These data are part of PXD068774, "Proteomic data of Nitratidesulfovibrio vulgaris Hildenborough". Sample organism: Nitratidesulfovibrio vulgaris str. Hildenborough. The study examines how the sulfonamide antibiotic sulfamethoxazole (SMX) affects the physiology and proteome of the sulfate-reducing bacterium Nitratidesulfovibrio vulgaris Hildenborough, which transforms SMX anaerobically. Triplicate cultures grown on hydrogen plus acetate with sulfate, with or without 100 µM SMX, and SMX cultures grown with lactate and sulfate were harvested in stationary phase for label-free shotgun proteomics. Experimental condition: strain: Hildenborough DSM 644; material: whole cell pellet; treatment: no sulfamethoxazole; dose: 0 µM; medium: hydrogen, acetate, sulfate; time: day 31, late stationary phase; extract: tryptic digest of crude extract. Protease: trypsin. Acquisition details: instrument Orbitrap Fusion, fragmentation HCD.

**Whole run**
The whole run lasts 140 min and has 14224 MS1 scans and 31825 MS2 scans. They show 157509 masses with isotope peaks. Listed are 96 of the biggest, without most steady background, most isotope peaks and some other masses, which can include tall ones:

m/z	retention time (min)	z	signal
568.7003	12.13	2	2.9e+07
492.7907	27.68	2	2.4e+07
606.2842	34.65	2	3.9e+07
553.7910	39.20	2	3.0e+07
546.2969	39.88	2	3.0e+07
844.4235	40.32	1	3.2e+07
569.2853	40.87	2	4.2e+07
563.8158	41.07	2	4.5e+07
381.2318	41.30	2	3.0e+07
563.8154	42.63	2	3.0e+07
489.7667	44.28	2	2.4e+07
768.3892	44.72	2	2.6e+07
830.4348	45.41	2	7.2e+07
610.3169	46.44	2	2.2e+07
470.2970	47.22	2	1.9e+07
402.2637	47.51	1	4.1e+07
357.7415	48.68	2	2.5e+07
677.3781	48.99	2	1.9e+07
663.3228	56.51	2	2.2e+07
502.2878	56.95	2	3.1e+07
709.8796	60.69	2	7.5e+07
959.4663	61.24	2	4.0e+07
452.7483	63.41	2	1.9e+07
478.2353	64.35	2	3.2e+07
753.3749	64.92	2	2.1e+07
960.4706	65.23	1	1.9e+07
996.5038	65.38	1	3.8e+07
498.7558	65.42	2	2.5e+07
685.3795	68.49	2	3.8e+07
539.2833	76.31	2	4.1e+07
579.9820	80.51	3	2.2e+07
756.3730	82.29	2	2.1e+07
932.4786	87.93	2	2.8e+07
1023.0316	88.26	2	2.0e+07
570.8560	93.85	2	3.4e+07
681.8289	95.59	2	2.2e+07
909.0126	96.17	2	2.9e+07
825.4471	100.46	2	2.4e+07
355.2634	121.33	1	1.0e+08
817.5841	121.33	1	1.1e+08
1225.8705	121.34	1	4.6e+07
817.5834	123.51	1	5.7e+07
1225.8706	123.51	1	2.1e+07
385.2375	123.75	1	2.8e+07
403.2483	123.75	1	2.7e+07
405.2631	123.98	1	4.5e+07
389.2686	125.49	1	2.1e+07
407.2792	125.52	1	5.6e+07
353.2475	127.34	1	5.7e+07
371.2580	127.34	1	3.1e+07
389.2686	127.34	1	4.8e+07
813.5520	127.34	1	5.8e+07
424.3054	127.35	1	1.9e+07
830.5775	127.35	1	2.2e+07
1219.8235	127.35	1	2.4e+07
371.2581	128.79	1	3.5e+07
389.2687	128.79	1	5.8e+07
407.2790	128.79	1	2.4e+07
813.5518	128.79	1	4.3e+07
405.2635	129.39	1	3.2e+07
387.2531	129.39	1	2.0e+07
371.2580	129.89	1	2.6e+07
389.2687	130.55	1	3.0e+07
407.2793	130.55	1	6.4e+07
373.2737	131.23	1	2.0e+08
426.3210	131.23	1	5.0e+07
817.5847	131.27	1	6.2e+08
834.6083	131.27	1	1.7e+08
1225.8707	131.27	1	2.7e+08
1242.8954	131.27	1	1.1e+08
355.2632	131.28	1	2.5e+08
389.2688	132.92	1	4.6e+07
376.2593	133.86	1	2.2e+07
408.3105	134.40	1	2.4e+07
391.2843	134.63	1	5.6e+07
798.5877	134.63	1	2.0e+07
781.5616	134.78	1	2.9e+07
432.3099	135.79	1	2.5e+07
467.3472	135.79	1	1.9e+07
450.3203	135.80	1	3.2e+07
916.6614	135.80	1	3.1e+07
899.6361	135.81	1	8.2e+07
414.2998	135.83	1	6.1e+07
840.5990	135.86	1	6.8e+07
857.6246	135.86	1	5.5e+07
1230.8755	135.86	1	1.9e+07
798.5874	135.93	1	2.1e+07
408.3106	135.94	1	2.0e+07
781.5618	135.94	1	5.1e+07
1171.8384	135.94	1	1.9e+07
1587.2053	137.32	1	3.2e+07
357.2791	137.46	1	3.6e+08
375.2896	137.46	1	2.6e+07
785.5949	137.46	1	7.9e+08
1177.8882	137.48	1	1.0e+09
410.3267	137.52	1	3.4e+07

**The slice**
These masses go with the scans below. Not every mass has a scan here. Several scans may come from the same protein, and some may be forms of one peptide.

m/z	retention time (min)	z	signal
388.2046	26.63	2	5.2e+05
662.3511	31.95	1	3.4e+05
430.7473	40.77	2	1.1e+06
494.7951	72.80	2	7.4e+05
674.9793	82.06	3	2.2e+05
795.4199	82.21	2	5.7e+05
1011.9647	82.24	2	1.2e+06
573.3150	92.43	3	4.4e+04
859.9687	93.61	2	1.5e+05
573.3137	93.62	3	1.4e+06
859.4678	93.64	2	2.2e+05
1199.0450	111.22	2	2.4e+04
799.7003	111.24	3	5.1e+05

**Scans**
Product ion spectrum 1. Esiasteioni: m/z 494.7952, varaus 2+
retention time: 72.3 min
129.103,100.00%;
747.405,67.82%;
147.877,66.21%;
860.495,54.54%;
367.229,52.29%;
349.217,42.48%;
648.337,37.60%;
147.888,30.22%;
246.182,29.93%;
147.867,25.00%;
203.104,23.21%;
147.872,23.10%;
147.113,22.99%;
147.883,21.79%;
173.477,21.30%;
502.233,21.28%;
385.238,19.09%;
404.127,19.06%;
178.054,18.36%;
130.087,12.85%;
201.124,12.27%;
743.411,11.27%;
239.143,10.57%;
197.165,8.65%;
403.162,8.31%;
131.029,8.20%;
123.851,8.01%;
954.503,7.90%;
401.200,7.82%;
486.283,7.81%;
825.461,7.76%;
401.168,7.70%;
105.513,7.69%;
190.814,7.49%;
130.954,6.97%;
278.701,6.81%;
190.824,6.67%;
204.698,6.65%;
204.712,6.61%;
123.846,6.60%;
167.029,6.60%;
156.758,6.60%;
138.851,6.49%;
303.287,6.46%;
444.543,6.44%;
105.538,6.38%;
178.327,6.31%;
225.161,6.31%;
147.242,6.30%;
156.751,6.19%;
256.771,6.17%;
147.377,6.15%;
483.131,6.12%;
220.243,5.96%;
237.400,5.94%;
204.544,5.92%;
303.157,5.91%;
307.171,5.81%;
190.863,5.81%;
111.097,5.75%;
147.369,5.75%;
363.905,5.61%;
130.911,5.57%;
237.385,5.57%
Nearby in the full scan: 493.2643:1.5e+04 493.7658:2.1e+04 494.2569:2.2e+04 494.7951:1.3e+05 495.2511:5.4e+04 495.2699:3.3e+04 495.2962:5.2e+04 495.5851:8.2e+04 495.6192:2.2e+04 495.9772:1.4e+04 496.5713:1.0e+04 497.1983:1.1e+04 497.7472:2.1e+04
Candidates: {"KLVSWEVK": "almost certain, 99%"}
Matched peaks:
147.113  y1
246.182  y2
648.337  y5
747.405  y6
860.495  y7
743.411  b6
129.103  y1-18
130.087  y1-17
225.161  b2-17
825.461  b7-17
486.283  prec-17^2
403.162  internal SWE
502.233  internal VSWE

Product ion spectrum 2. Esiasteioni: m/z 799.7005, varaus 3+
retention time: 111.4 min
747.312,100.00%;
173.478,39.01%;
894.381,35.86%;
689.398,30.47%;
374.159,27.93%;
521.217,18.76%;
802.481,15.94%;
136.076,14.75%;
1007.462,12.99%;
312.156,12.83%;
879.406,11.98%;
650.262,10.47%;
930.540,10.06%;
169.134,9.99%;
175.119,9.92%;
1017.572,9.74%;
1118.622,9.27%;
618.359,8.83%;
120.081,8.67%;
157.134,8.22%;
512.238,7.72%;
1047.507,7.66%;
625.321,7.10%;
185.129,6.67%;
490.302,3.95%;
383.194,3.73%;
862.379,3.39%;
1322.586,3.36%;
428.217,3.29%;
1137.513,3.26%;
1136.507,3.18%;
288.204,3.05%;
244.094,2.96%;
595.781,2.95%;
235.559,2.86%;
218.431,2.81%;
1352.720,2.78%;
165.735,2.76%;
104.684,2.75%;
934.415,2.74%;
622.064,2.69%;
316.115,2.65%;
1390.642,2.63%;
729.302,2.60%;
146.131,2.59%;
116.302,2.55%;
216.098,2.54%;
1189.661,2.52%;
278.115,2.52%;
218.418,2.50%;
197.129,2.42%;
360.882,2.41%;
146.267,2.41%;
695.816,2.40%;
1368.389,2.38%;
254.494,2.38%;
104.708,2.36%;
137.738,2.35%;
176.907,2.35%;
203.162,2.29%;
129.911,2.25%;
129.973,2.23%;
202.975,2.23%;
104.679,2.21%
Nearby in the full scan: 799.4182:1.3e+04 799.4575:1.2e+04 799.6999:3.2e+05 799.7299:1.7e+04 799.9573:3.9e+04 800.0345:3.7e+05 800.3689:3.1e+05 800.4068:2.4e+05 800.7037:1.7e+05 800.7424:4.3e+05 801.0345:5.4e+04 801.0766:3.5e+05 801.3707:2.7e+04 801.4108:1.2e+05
Candidates: {"MDKNYNLPVDAELFPEGC(+57.02)ER": "almost certain, 99%"}
Matched peaks:
175.119  y1
521.217  y4
650.262  y5
747.312  y6
374.159  y6^2
894.381  y7
1007.462  y8
1136.507  y9
879.406  b7
595.781  b10^2
1390.642  b12
695.816  b12^2
729.302  y6-18
862.379  b7-17
169.134  internal PV-28
197.129  internal PV
278.115  internal NY
312.156  internal PVD
316.115  internal DAE
383.194  internal PVDA
512.238  internal PVDAE
625.321  internal PVDAEL
120.081  imm. F
136.076  imm. Y
1137.513  y9 M+1
Another precursor seems to contribute: AINEVEDYLYATSQLAQTTLR, 3+, precursor 800.41. Ions: b2 185.129, y2 288.204, b4 428.217, y4 490.302, y5 618.359, y6 689.398, y7 802.481, y8 930.540, b8 934.415, y9 1017.572, b9 1047.507, y10 1118.622, y11 1189.661, y12 1352.720

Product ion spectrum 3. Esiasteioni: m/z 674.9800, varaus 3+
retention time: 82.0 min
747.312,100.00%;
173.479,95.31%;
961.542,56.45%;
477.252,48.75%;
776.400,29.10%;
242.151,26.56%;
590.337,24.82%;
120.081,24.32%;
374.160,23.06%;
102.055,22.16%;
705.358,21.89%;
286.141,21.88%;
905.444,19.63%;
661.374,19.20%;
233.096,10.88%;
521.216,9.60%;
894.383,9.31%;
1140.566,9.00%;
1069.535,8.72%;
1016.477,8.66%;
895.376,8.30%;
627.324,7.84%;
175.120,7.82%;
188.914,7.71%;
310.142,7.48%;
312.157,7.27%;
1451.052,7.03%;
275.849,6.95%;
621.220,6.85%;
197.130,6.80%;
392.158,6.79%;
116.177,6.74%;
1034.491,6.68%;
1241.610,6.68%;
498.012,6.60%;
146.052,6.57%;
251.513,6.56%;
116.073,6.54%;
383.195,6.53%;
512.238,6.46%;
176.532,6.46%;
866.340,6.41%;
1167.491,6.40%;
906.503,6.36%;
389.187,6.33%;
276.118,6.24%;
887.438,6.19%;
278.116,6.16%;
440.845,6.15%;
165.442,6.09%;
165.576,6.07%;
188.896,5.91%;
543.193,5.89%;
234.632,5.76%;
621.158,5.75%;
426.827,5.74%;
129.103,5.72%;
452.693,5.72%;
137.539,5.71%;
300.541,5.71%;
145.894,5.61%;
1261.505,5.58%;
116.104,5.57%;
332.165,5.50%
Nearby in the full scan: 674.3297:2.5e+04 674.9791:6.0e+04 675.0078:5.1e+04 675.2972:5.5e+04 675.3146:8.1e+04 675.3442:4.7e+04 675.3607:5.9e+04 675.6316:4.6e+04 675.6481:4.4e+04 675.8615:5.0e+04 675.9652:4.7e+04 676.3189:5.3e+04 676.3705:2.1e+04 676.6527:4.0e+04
Relative to scan 2, this peptide measures about 374.16 Da lighter. Shared peaks include scan 2's y1, y4, y6, y6^2 and y7. Shifted by that mass: scan 2's b12 to 1016.477 (b9 here).
Candidates: {"NYNLPVDAELFPEGC(+57.02)ER": "almost certain, 99%"}
Matched peaks:
175.120  y1
521.216  y4
747.312  y6
374.160  y6^2
894.383  y7
278.116  b2
392.158  b3
887.438  b8
1016.477  b9
286.141  internal VDA
312.157  internal PVD
383.195  internal PVDA
512.238  internal PVDAE
102.055  imm. E
120.081  imm. F

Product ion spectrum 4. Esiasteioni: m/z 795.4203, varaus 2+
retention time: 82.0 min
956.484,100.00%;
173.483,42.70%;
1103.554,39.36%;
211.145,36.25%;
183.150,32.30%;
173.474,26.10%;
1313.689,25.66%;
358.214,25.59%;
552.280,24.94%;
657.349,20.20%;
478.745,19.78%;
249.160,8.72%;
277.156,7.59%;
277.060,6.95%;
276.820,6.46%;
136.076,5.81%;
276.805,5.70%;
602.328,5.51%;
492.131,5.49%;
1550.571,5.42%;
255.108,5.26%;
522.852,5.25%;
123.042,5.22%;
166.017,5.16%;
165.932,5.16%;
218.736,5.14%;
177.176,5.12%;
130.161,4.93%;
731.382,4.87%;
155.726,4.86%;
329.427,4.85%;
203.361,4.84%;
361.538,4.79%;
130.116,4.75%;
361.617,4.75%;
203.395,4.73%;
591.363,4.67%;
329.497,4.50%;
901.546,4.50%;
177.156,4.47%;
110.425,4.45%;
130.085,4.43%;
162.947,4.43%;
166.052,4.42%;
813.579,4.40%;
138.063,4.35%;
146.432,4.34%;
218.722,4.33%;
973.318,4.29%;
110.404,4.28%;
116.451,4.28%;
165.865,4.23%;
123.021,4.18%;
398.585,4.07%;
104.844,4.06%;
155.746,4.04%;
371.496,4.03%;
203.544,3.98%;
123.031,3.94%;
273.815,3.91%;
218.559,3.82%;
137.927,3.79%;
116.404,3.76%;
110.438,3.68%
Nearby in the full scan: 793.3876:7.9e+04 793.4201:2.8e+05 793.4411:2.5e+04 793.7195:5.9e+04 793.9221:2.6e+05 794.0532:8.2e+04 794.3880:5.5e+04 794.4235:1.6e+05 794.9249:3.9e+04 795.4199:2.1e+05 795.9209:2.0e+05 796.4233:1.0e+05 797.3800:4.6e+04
Candidates: {"YLPIFPQEAELNR": "highly likely, 90%"}
Matched peaks:
602.328  y5
956.484  y8
478.745  y8^2
1103.554  y9
552.280  y9^2
1313.689  y11
657.349  y11^2
277.156  b2
249.160  a2
183.150  internal LP-28
211.145  internal LP
358.214  internal PIF
136.076  imm. Y

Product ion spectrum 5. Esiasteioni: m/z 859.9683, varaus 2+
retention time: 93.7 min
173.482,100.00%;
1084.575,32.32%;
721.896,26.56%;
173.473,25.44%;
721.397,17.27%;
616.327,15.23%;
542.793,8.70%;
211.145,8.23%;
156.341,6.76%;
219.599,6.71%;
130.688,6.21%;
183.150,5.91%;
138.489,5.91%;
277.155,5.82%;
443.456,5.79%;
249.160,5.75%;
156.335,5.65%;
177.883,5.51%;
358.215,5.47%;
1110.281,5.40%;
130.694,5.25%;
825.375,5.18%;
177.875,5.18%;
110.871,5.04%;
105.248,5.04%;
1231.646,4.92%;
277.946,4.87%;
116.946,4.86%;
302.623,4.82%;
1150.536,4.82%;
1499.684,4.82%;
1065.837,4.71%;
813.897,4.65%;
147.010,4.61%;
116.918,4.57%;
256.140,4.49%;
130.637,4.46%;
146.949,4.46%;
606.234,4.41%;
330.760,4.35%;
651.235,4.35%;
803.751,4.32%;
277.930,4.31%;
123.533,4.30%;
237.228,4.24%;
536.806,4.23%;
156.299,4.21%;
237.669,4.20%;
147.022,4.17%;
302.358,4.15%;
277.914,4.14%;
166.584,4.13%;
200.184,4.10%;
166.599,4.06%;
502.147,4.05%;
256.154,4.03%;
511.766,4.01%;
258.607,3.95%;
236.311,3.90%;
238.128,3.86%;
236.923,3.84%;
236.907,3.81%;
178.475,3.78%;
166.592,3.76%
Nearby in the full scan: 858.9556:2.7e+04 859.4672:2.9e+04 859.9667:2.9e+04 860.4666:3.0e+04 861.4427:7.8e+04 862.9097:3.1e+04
Candidates: {"YLPIFPQEAELNRK picked at isotope +1": "about even, 50%"}
Matched peaks:
1084.575  y9
542.793  y9^2
1231.646  y10
616.327  y10^2
721.397  y12^2
277.155  b2
249.160  a2
721.896  y12^2 M+1

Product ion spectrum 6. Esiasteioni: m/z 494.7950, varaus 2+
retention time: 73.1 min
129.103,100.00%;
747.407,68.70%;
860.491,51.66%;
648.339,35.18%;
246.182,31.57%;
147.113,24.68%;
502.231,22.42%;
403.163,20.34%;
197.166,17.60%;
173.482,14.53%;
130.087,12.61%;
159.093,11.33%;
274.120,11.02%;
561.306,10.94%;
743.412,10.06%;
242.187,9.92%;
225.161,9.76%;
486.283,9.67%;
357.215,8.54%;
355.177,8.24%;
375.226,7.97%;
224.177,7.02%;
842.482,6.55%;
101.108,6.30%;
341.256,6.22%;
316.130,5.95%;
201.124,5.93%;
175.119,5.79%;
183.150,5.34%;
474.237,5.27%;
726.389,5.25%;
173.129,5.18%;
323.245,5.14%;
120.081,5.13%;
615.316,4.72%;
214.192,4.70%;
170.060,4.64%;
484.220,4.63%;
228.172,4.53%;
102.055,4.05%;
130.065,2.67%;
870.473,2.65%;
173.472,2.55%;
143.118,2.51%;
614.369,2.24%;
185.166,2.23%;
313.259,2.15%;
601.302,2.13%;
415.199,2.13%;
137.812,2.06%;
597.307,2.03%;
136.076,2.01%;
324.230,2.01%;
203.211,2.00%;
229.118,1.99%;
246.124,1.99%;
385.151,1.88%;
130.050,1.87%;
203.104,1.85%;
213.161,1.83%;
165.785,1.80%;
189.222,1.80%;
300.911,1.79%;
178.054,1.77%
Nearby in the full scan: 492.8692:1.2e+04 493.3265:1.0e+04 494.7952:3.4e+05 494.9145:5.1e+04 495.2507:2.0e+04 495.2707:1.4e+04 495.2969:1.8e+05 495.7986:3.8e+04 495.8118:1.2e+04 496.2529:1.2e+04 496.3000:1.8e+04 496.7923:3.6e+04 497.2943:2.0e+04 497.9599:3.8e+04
Same precursor as scan 1. Recurring here: scan 1's b6, y1, y2, y5, y6 and y7.
Candidates: {"KLVSWEVK": "almost certain, 99%"}
Matched peaks:
147.113  y1
246.182  y2
375.226  y3
561.306  y4
648.339  y5
747.407  y6
860.491  y7
242.187  b2
341.256  b3
614.369  b5
743.412  b6
842.482  b7
129.103  y1-18
130.087  y1-17
228.172  y2-18
357.215  y3-18
224.177  b2-18
225.161  b2-17
323.245  b3-18
324.230  b3-17
726.389  b6-17
101.108  a1
214.192  a2
313.259  a3
486.283  prec-17^2
185.166  internal LV-28
201.124  internal EV-28
213.161  internal LV
229.118  internal EV
246.124  internal SW-28
274.120  internal SW
316.130  internal WE
385.151  internal SWE-18
403.163  internal SWE
415.199  internal WEV
502.231  internal VSWE
102.055  imm. E
159.093  imm. W

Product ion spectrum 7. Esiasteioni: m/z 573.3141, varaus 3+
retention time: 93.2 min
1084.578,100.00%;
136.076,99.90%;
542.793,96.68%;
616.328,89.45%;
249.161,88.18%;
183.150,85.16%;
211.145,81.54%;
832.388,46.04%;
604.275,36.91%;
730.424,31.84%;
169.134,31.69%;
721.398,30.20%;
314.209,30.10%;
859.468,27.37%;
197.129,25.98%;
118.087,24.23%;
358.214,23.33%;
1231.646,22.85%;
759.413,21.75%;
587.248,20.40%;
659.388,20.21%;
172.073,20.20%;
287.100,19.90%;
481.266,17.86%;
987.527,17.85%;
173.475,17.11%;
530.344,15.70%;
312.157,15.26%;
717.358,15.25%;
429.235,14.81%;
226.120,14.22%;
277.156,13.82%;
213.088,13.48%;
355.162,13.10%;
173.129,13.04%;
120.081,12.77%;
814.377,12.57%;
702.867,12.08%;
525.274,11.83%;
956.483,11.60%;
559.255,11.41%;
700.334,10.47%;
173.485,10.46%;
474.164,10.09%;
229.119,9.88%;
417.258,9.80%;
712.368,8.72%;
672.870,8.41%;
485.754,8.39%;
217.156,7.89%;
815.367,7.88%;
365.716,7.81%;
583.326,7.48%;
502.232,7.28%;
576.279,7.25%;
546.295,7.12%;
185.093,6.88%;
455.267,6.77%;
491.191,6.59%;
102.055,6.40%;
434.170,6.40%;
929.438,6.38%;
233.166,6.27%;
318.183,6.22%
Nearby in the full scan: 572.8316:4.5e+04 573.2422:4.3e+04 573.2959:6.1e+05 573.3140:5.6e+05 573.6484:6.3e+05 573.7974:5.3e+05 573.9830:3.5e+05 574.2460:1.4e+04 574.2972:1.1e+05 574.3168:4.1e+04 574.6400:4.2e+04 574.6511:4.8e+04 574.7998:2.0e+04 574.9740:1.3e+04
Relative to scan 4, this peptide measures about 128.09 Da heavier. Shared peaks include that scan's b2. Moved by the same mass, divided by the ion's charge: scan 4's y5 to 730.424 (y6 here), y8 to 1084.578 (y9 here), y8^2 to 542.793 (y9^2 here), y9 to 1231.646 (y10 here), y9^2 to 616.328 (y10^2 here).
Candidates: {"YLPIFPQEAELNRK": "almost certain, 99%"}
Matched peaks:
417.258  y3
530.344  y4
659.388  y5
730.424  y6
365.716  y6^2
987.527  y8
1084.578  y9
542.793  y9^2
1231.646  y10
616.328  y10^2
672.870  y11^2
721.398  y12^2
481.266  y12^3
277.156  b2
859.468  b7
485.754  y8-17^2
249.161  a2
183.150  internal LP-28
211.145  internal LP
226.120  internal PQ
355.162  internal PQE
358.214  internal PIF
455.267  internal PIFP
502.232  internal FPQE
583.326  internal PIFPQ
712.368  internal PIFPQE
102.055  imm. E
120.081  imm. F
136.076  imm. Y

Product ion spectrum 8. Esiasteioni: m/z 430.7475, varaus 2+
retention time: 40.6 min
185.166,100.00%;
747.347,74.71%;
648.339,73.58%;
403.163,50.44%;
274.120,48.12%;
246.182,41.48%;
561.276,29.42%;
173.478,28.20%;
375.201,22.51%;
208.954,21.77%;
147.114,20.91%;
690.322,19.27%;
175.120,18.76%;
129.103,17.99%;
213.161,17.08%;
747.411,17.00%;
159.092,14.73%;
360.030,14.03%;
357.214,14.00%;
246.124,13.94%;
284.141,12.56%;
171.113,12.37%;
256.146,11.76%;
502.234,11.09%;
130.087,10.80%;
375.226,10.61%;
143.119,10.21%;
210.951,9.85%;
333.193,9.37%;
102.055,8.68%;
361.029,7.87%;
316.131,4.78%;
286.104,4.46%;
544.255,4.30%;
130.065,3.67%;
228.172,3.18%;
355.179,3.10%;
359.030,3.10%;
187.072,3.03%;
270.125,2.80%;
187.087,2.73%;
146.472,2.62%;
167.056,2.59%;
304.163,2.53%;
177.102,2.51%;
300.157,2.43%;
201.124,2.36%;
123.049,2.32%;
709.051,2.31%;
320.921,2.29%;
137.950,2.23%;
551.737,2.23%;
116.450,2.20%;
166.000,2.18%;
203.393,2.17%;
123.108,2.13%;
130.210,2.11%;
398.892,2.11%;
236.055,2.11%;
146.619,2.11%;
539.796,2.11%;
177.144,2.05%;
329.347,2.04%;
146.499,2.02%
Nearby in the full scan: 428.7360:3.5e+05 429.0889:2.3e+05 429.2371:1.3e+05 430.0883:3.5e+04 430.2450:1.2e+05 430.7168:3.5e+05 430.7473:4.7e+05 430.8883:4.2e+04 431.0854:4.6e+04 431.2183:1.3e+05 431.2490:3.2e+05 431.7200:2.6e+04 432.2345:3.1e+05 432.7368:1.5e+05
Against scan 6, this peptide measures about 128.10 Da lighter. Shared peaks include that scan's y1, y2, y3, y5 and y6. Moved by the same mass: scan 6's b3 to 213.161 (b2 here).
Candidates: {"LVSWEVK": "almost certain, 98%"}
Matched peaks:
147.114  y1
246.182  y2
375.226  y3
648.339  y5
747.411  y6
213.161  b2
129.103  y1-18
130.087  y1-17
228.172  y2-18
357.214  y3-18
185.166  a2
403.163  internal SWE
502.234  internal VSWE
102.055  imm. E
159.092  imm. W
Another precursor seems to contribute: LGEWAER, 2+, precursor 430.72. Ions: b2 171.113, y1 175.120, b3 300.157, y2 304.163, y3 375.201, y5 690.322, y6 747.347

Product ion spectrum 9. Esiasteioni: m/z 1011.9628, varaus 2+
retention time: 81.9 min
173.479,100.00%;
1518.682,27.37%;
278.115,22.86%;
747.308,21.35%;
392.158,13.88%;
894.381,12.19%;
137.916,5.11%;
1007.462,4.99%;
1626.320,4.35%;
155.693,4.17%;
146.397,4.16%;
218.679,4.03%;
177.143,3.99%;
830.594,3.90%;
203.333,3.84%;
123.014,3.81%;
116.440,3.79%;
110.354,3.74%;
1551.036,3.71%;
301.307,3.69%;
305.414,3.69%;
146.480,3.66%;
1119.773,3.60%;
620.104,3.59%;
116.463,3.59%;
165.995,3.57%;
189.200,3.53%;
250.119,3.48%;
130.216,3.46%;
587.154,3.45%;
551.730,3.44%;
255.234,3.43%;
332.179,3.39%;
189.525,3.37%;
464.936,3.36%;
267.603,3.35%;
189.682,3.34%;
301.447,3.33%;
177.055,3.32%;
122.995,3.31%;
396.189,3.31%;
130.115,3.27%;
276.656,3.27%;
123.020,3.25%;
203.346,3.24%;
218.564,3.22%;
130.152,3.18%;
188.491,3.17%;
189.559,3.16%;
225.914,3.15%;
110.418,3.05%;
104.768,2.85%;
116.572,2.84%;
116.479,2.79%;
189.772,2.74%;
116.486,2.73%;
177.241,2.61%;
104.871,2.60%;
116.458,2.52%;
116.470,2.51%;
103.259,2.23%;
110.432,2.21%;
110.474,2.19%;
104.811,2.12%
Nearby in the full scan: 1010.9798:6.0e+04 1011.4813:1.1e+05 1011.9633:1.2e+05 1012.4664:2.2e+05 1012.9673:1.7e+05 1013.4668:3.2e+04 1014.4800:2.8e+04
The same neutral mass as scan 3, in a different charge state and at about the same time. Recurring here: scan 3's b2, b3, y6 and y7.
Candidates: {"NYNLPVDAELFPEGC(+57.02)ER": "highly likely, 90%"}
Matched peaks:
747.308  y6
894.381  y7
1007.462  y8
1518.682  y13
278.115  b2
392.158  b3
250.119  a2

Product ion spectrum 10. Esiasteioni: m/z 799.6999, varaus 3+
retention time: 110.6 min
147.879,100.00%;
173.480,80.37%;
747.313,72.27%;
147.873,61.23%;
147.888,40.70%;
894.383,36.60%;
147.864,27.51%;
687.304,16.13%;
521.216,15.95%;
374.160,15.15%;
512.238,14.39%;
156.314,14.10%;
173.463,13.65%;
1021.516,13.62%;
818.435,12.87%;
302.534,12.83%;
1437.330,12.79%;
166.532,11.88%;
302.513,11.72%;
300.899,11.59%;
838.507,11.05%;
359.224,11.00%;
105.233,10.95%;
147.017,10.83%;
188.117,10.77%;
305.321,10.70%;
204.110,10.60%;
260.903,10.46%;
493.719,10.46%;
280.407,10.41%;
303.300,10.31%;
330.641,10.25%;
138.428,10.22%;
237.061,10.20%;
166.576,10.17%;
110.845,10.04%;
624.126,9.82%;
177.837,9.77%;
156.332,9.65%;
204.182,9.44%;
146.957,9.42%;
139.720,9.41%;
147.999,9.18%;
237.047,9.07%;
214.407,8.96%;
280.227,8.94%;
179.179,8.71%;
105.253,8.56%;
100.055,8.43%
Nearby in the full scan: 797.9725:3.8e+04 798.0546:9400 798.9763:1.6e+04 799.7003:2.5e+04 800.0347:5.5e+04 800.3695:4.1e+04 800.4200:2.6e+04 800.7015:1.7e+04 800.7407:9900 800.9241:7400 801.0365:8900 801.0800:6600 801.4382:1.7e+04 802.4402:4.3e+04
Same precursor as scan 2. Recurring here: scan 2's y4, y6, y6^2 and y7.
Candidates: {"MDKNYNLPVDAELFPEGC(+57.02)ER": "about even, 60%"}
Matched peaks:
521.216  y4
747.313  y6
374.160  y6^2
894.383  y7
687.304  b12-17^2

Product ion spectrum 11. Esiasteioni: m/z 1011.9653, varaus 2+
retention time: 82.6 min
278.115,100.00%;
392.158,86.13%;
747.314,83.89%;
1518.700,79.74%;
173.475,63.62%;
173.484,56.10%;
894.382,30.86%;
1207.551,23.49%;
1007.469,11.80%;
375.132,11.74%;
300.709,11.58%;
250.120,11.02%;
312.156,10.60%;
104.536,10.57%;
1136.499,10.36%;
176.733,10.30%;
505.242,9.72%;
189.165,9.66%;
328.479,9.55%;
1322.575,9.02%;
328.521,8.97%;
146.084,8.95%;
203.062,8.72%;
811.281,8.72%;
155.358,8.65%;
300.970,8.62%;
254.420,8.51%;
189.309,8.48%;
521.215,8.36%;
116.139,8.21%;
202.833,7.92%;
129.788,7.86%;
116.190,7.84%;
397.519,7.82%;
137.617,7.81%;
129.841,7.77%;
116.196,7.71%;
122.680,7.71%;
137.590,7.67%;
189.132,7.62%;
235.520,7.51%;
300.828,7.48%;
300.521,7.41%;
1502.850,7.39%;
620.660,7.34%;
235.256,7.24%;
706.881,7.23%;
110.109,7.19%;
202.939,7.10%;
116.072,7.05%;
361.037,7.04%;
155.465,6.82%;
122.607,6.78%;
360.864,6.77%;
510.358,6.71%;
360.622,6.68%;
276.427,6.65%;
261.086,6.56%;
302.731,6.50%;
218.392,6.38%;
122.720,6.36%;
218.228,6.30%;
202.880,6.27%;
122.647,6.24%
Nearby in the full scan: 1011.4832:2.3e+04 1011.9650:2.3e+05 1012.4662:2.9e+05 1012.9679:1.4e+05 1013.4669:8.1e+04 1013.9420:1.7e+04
The same neutral mass as scan 3, in a different charge state. The peaks in common include that scan's b2, b3, y4, y6 and y7.
Candidates: {"NYNLPVDAELFPEGC(+57.02)ER": "almost certain, 99%"}
Matched peaks:
521.215  y4
747.314  y6
894.382  y7
1007.469  y8
1136.499  y9
1207.551  y10
1322.575  y11
1518.700  y13
278.115  b2
392.158  b3
505.242  b4
261.086  b2-17
375.132  b3-17
250.120  a2
312.156  internal PVD

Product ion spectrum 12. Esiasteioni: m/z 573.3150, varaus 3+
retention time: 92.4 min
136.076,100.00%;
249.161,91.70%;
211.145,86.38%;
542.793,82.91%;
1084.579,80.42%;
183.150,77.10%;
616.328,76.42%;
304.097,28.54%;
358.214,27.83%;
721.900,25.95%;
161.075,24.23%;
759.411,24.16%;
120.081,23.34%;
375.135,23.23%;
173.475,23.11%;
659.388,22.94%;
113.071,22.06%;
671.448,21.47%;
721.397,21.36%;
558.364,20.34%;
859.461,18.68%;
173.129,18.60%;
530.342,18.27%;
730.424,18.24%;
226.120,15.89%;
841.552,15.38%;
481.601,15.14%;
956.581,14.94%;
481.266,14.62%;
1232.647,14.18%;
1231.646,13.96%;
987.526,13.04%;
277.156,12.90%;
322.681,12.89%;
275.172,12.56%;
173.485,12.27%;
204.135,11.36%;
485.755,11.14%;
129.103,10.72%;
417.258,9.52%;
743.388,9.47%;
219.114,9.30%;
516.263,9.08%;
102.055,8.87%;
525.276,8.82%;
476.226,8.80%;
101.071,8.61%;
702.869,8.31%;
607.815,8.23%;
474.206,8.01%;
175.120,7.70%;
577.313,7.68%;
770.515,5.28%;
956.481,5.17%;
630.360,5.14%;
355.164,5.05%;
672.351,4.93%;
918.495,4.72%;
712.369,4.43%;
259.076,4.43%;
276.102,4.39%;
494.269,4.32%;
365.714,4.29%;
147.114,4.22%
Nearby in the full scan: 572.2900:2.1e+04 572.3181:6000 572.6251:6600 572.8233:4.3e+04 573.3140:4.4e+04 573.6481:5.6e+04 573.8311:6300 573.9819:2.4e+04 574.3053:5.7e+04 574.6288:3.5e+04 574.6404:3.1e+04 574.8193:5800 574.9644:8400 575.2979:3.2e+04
The same precursor as scan 7. Shared peaks include that scan's y6^2, y8, y9, y9^2, y10, y10^2, y12^2 and y12^3.
Candidates: {"YLPIFPQEAELNRK": "almost certain, 99%"}
Matched peaks:
147.114  y1
417.258  y3
530.342  y4
659.388  y5
730.424  y6
365.714  y6^2
987.526  y8
494.269  y8^2
1084.579  y9
542.793  y9^2
1231.646  y10
616.328  y10^2
721.397  y12^2
481.266  y12^3
277.156  b2
129.103  y1-18
485.755  y8-17^2
607.815  y10-17^2
249.161  a2
183.150  internal LP-28
211.145  internal LP
226.120  internal PQ
355.164  internal PQE
358.214  internal PIF
712.369  internal PIFPQE
101.071  imm. Q
102.055  imm. E
120.081  imm. F
136.076  imm. Y
481.601  y12^3 M+1
721.900  y12^2 M+1
1232.647  y10 M+1

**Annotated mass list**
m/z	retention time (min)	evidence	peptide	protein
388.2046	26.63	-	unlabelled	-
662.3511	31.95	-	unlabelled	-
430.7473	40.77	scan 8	LVSWEVK	qrcD
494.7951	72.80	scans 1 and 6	KLVSWEVK	qrcD
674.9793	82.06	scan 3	NYNLPVDAELFPEGC(+57.02)ER	qrcD
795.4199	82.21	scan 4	YLPIFPQEAELNR	qrcD
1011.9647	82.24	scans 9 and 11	NYNLPVDAELFPEGC(+57.02)ER	qrcD
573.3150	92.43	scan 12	YLPIFPQEAELNRK	qrcD
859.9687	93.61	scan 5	YLPIFPQEAELNRK picked at isotope +1 (uncertain)	qrcD, if the peptide is right
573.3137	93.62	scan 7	YLPIFPQEAELNRK	qrcD
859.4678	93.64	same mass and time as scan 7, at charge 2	YLPIFPQEAELNRK	qrcD
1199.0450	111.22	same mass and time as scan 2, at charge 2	MDKNYNLPVDAELFPEGC(+57.02)ER	qrcD
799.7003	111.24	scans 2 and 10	MDKNYNLPVDAELFPEGC(+57.02)ER	qrcD

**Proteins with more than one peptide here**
- Scans 1, 2, 3, 4, 6, 7, 8, 9, 11 and 12: 6 peptides of Menaquinone reductase, integral membrane subunit (qrcD, Q72E86). These scans cover residues 1-20, 257-264 and 406-419 of its 419 residues. Scans 5 and 10 may belong here too.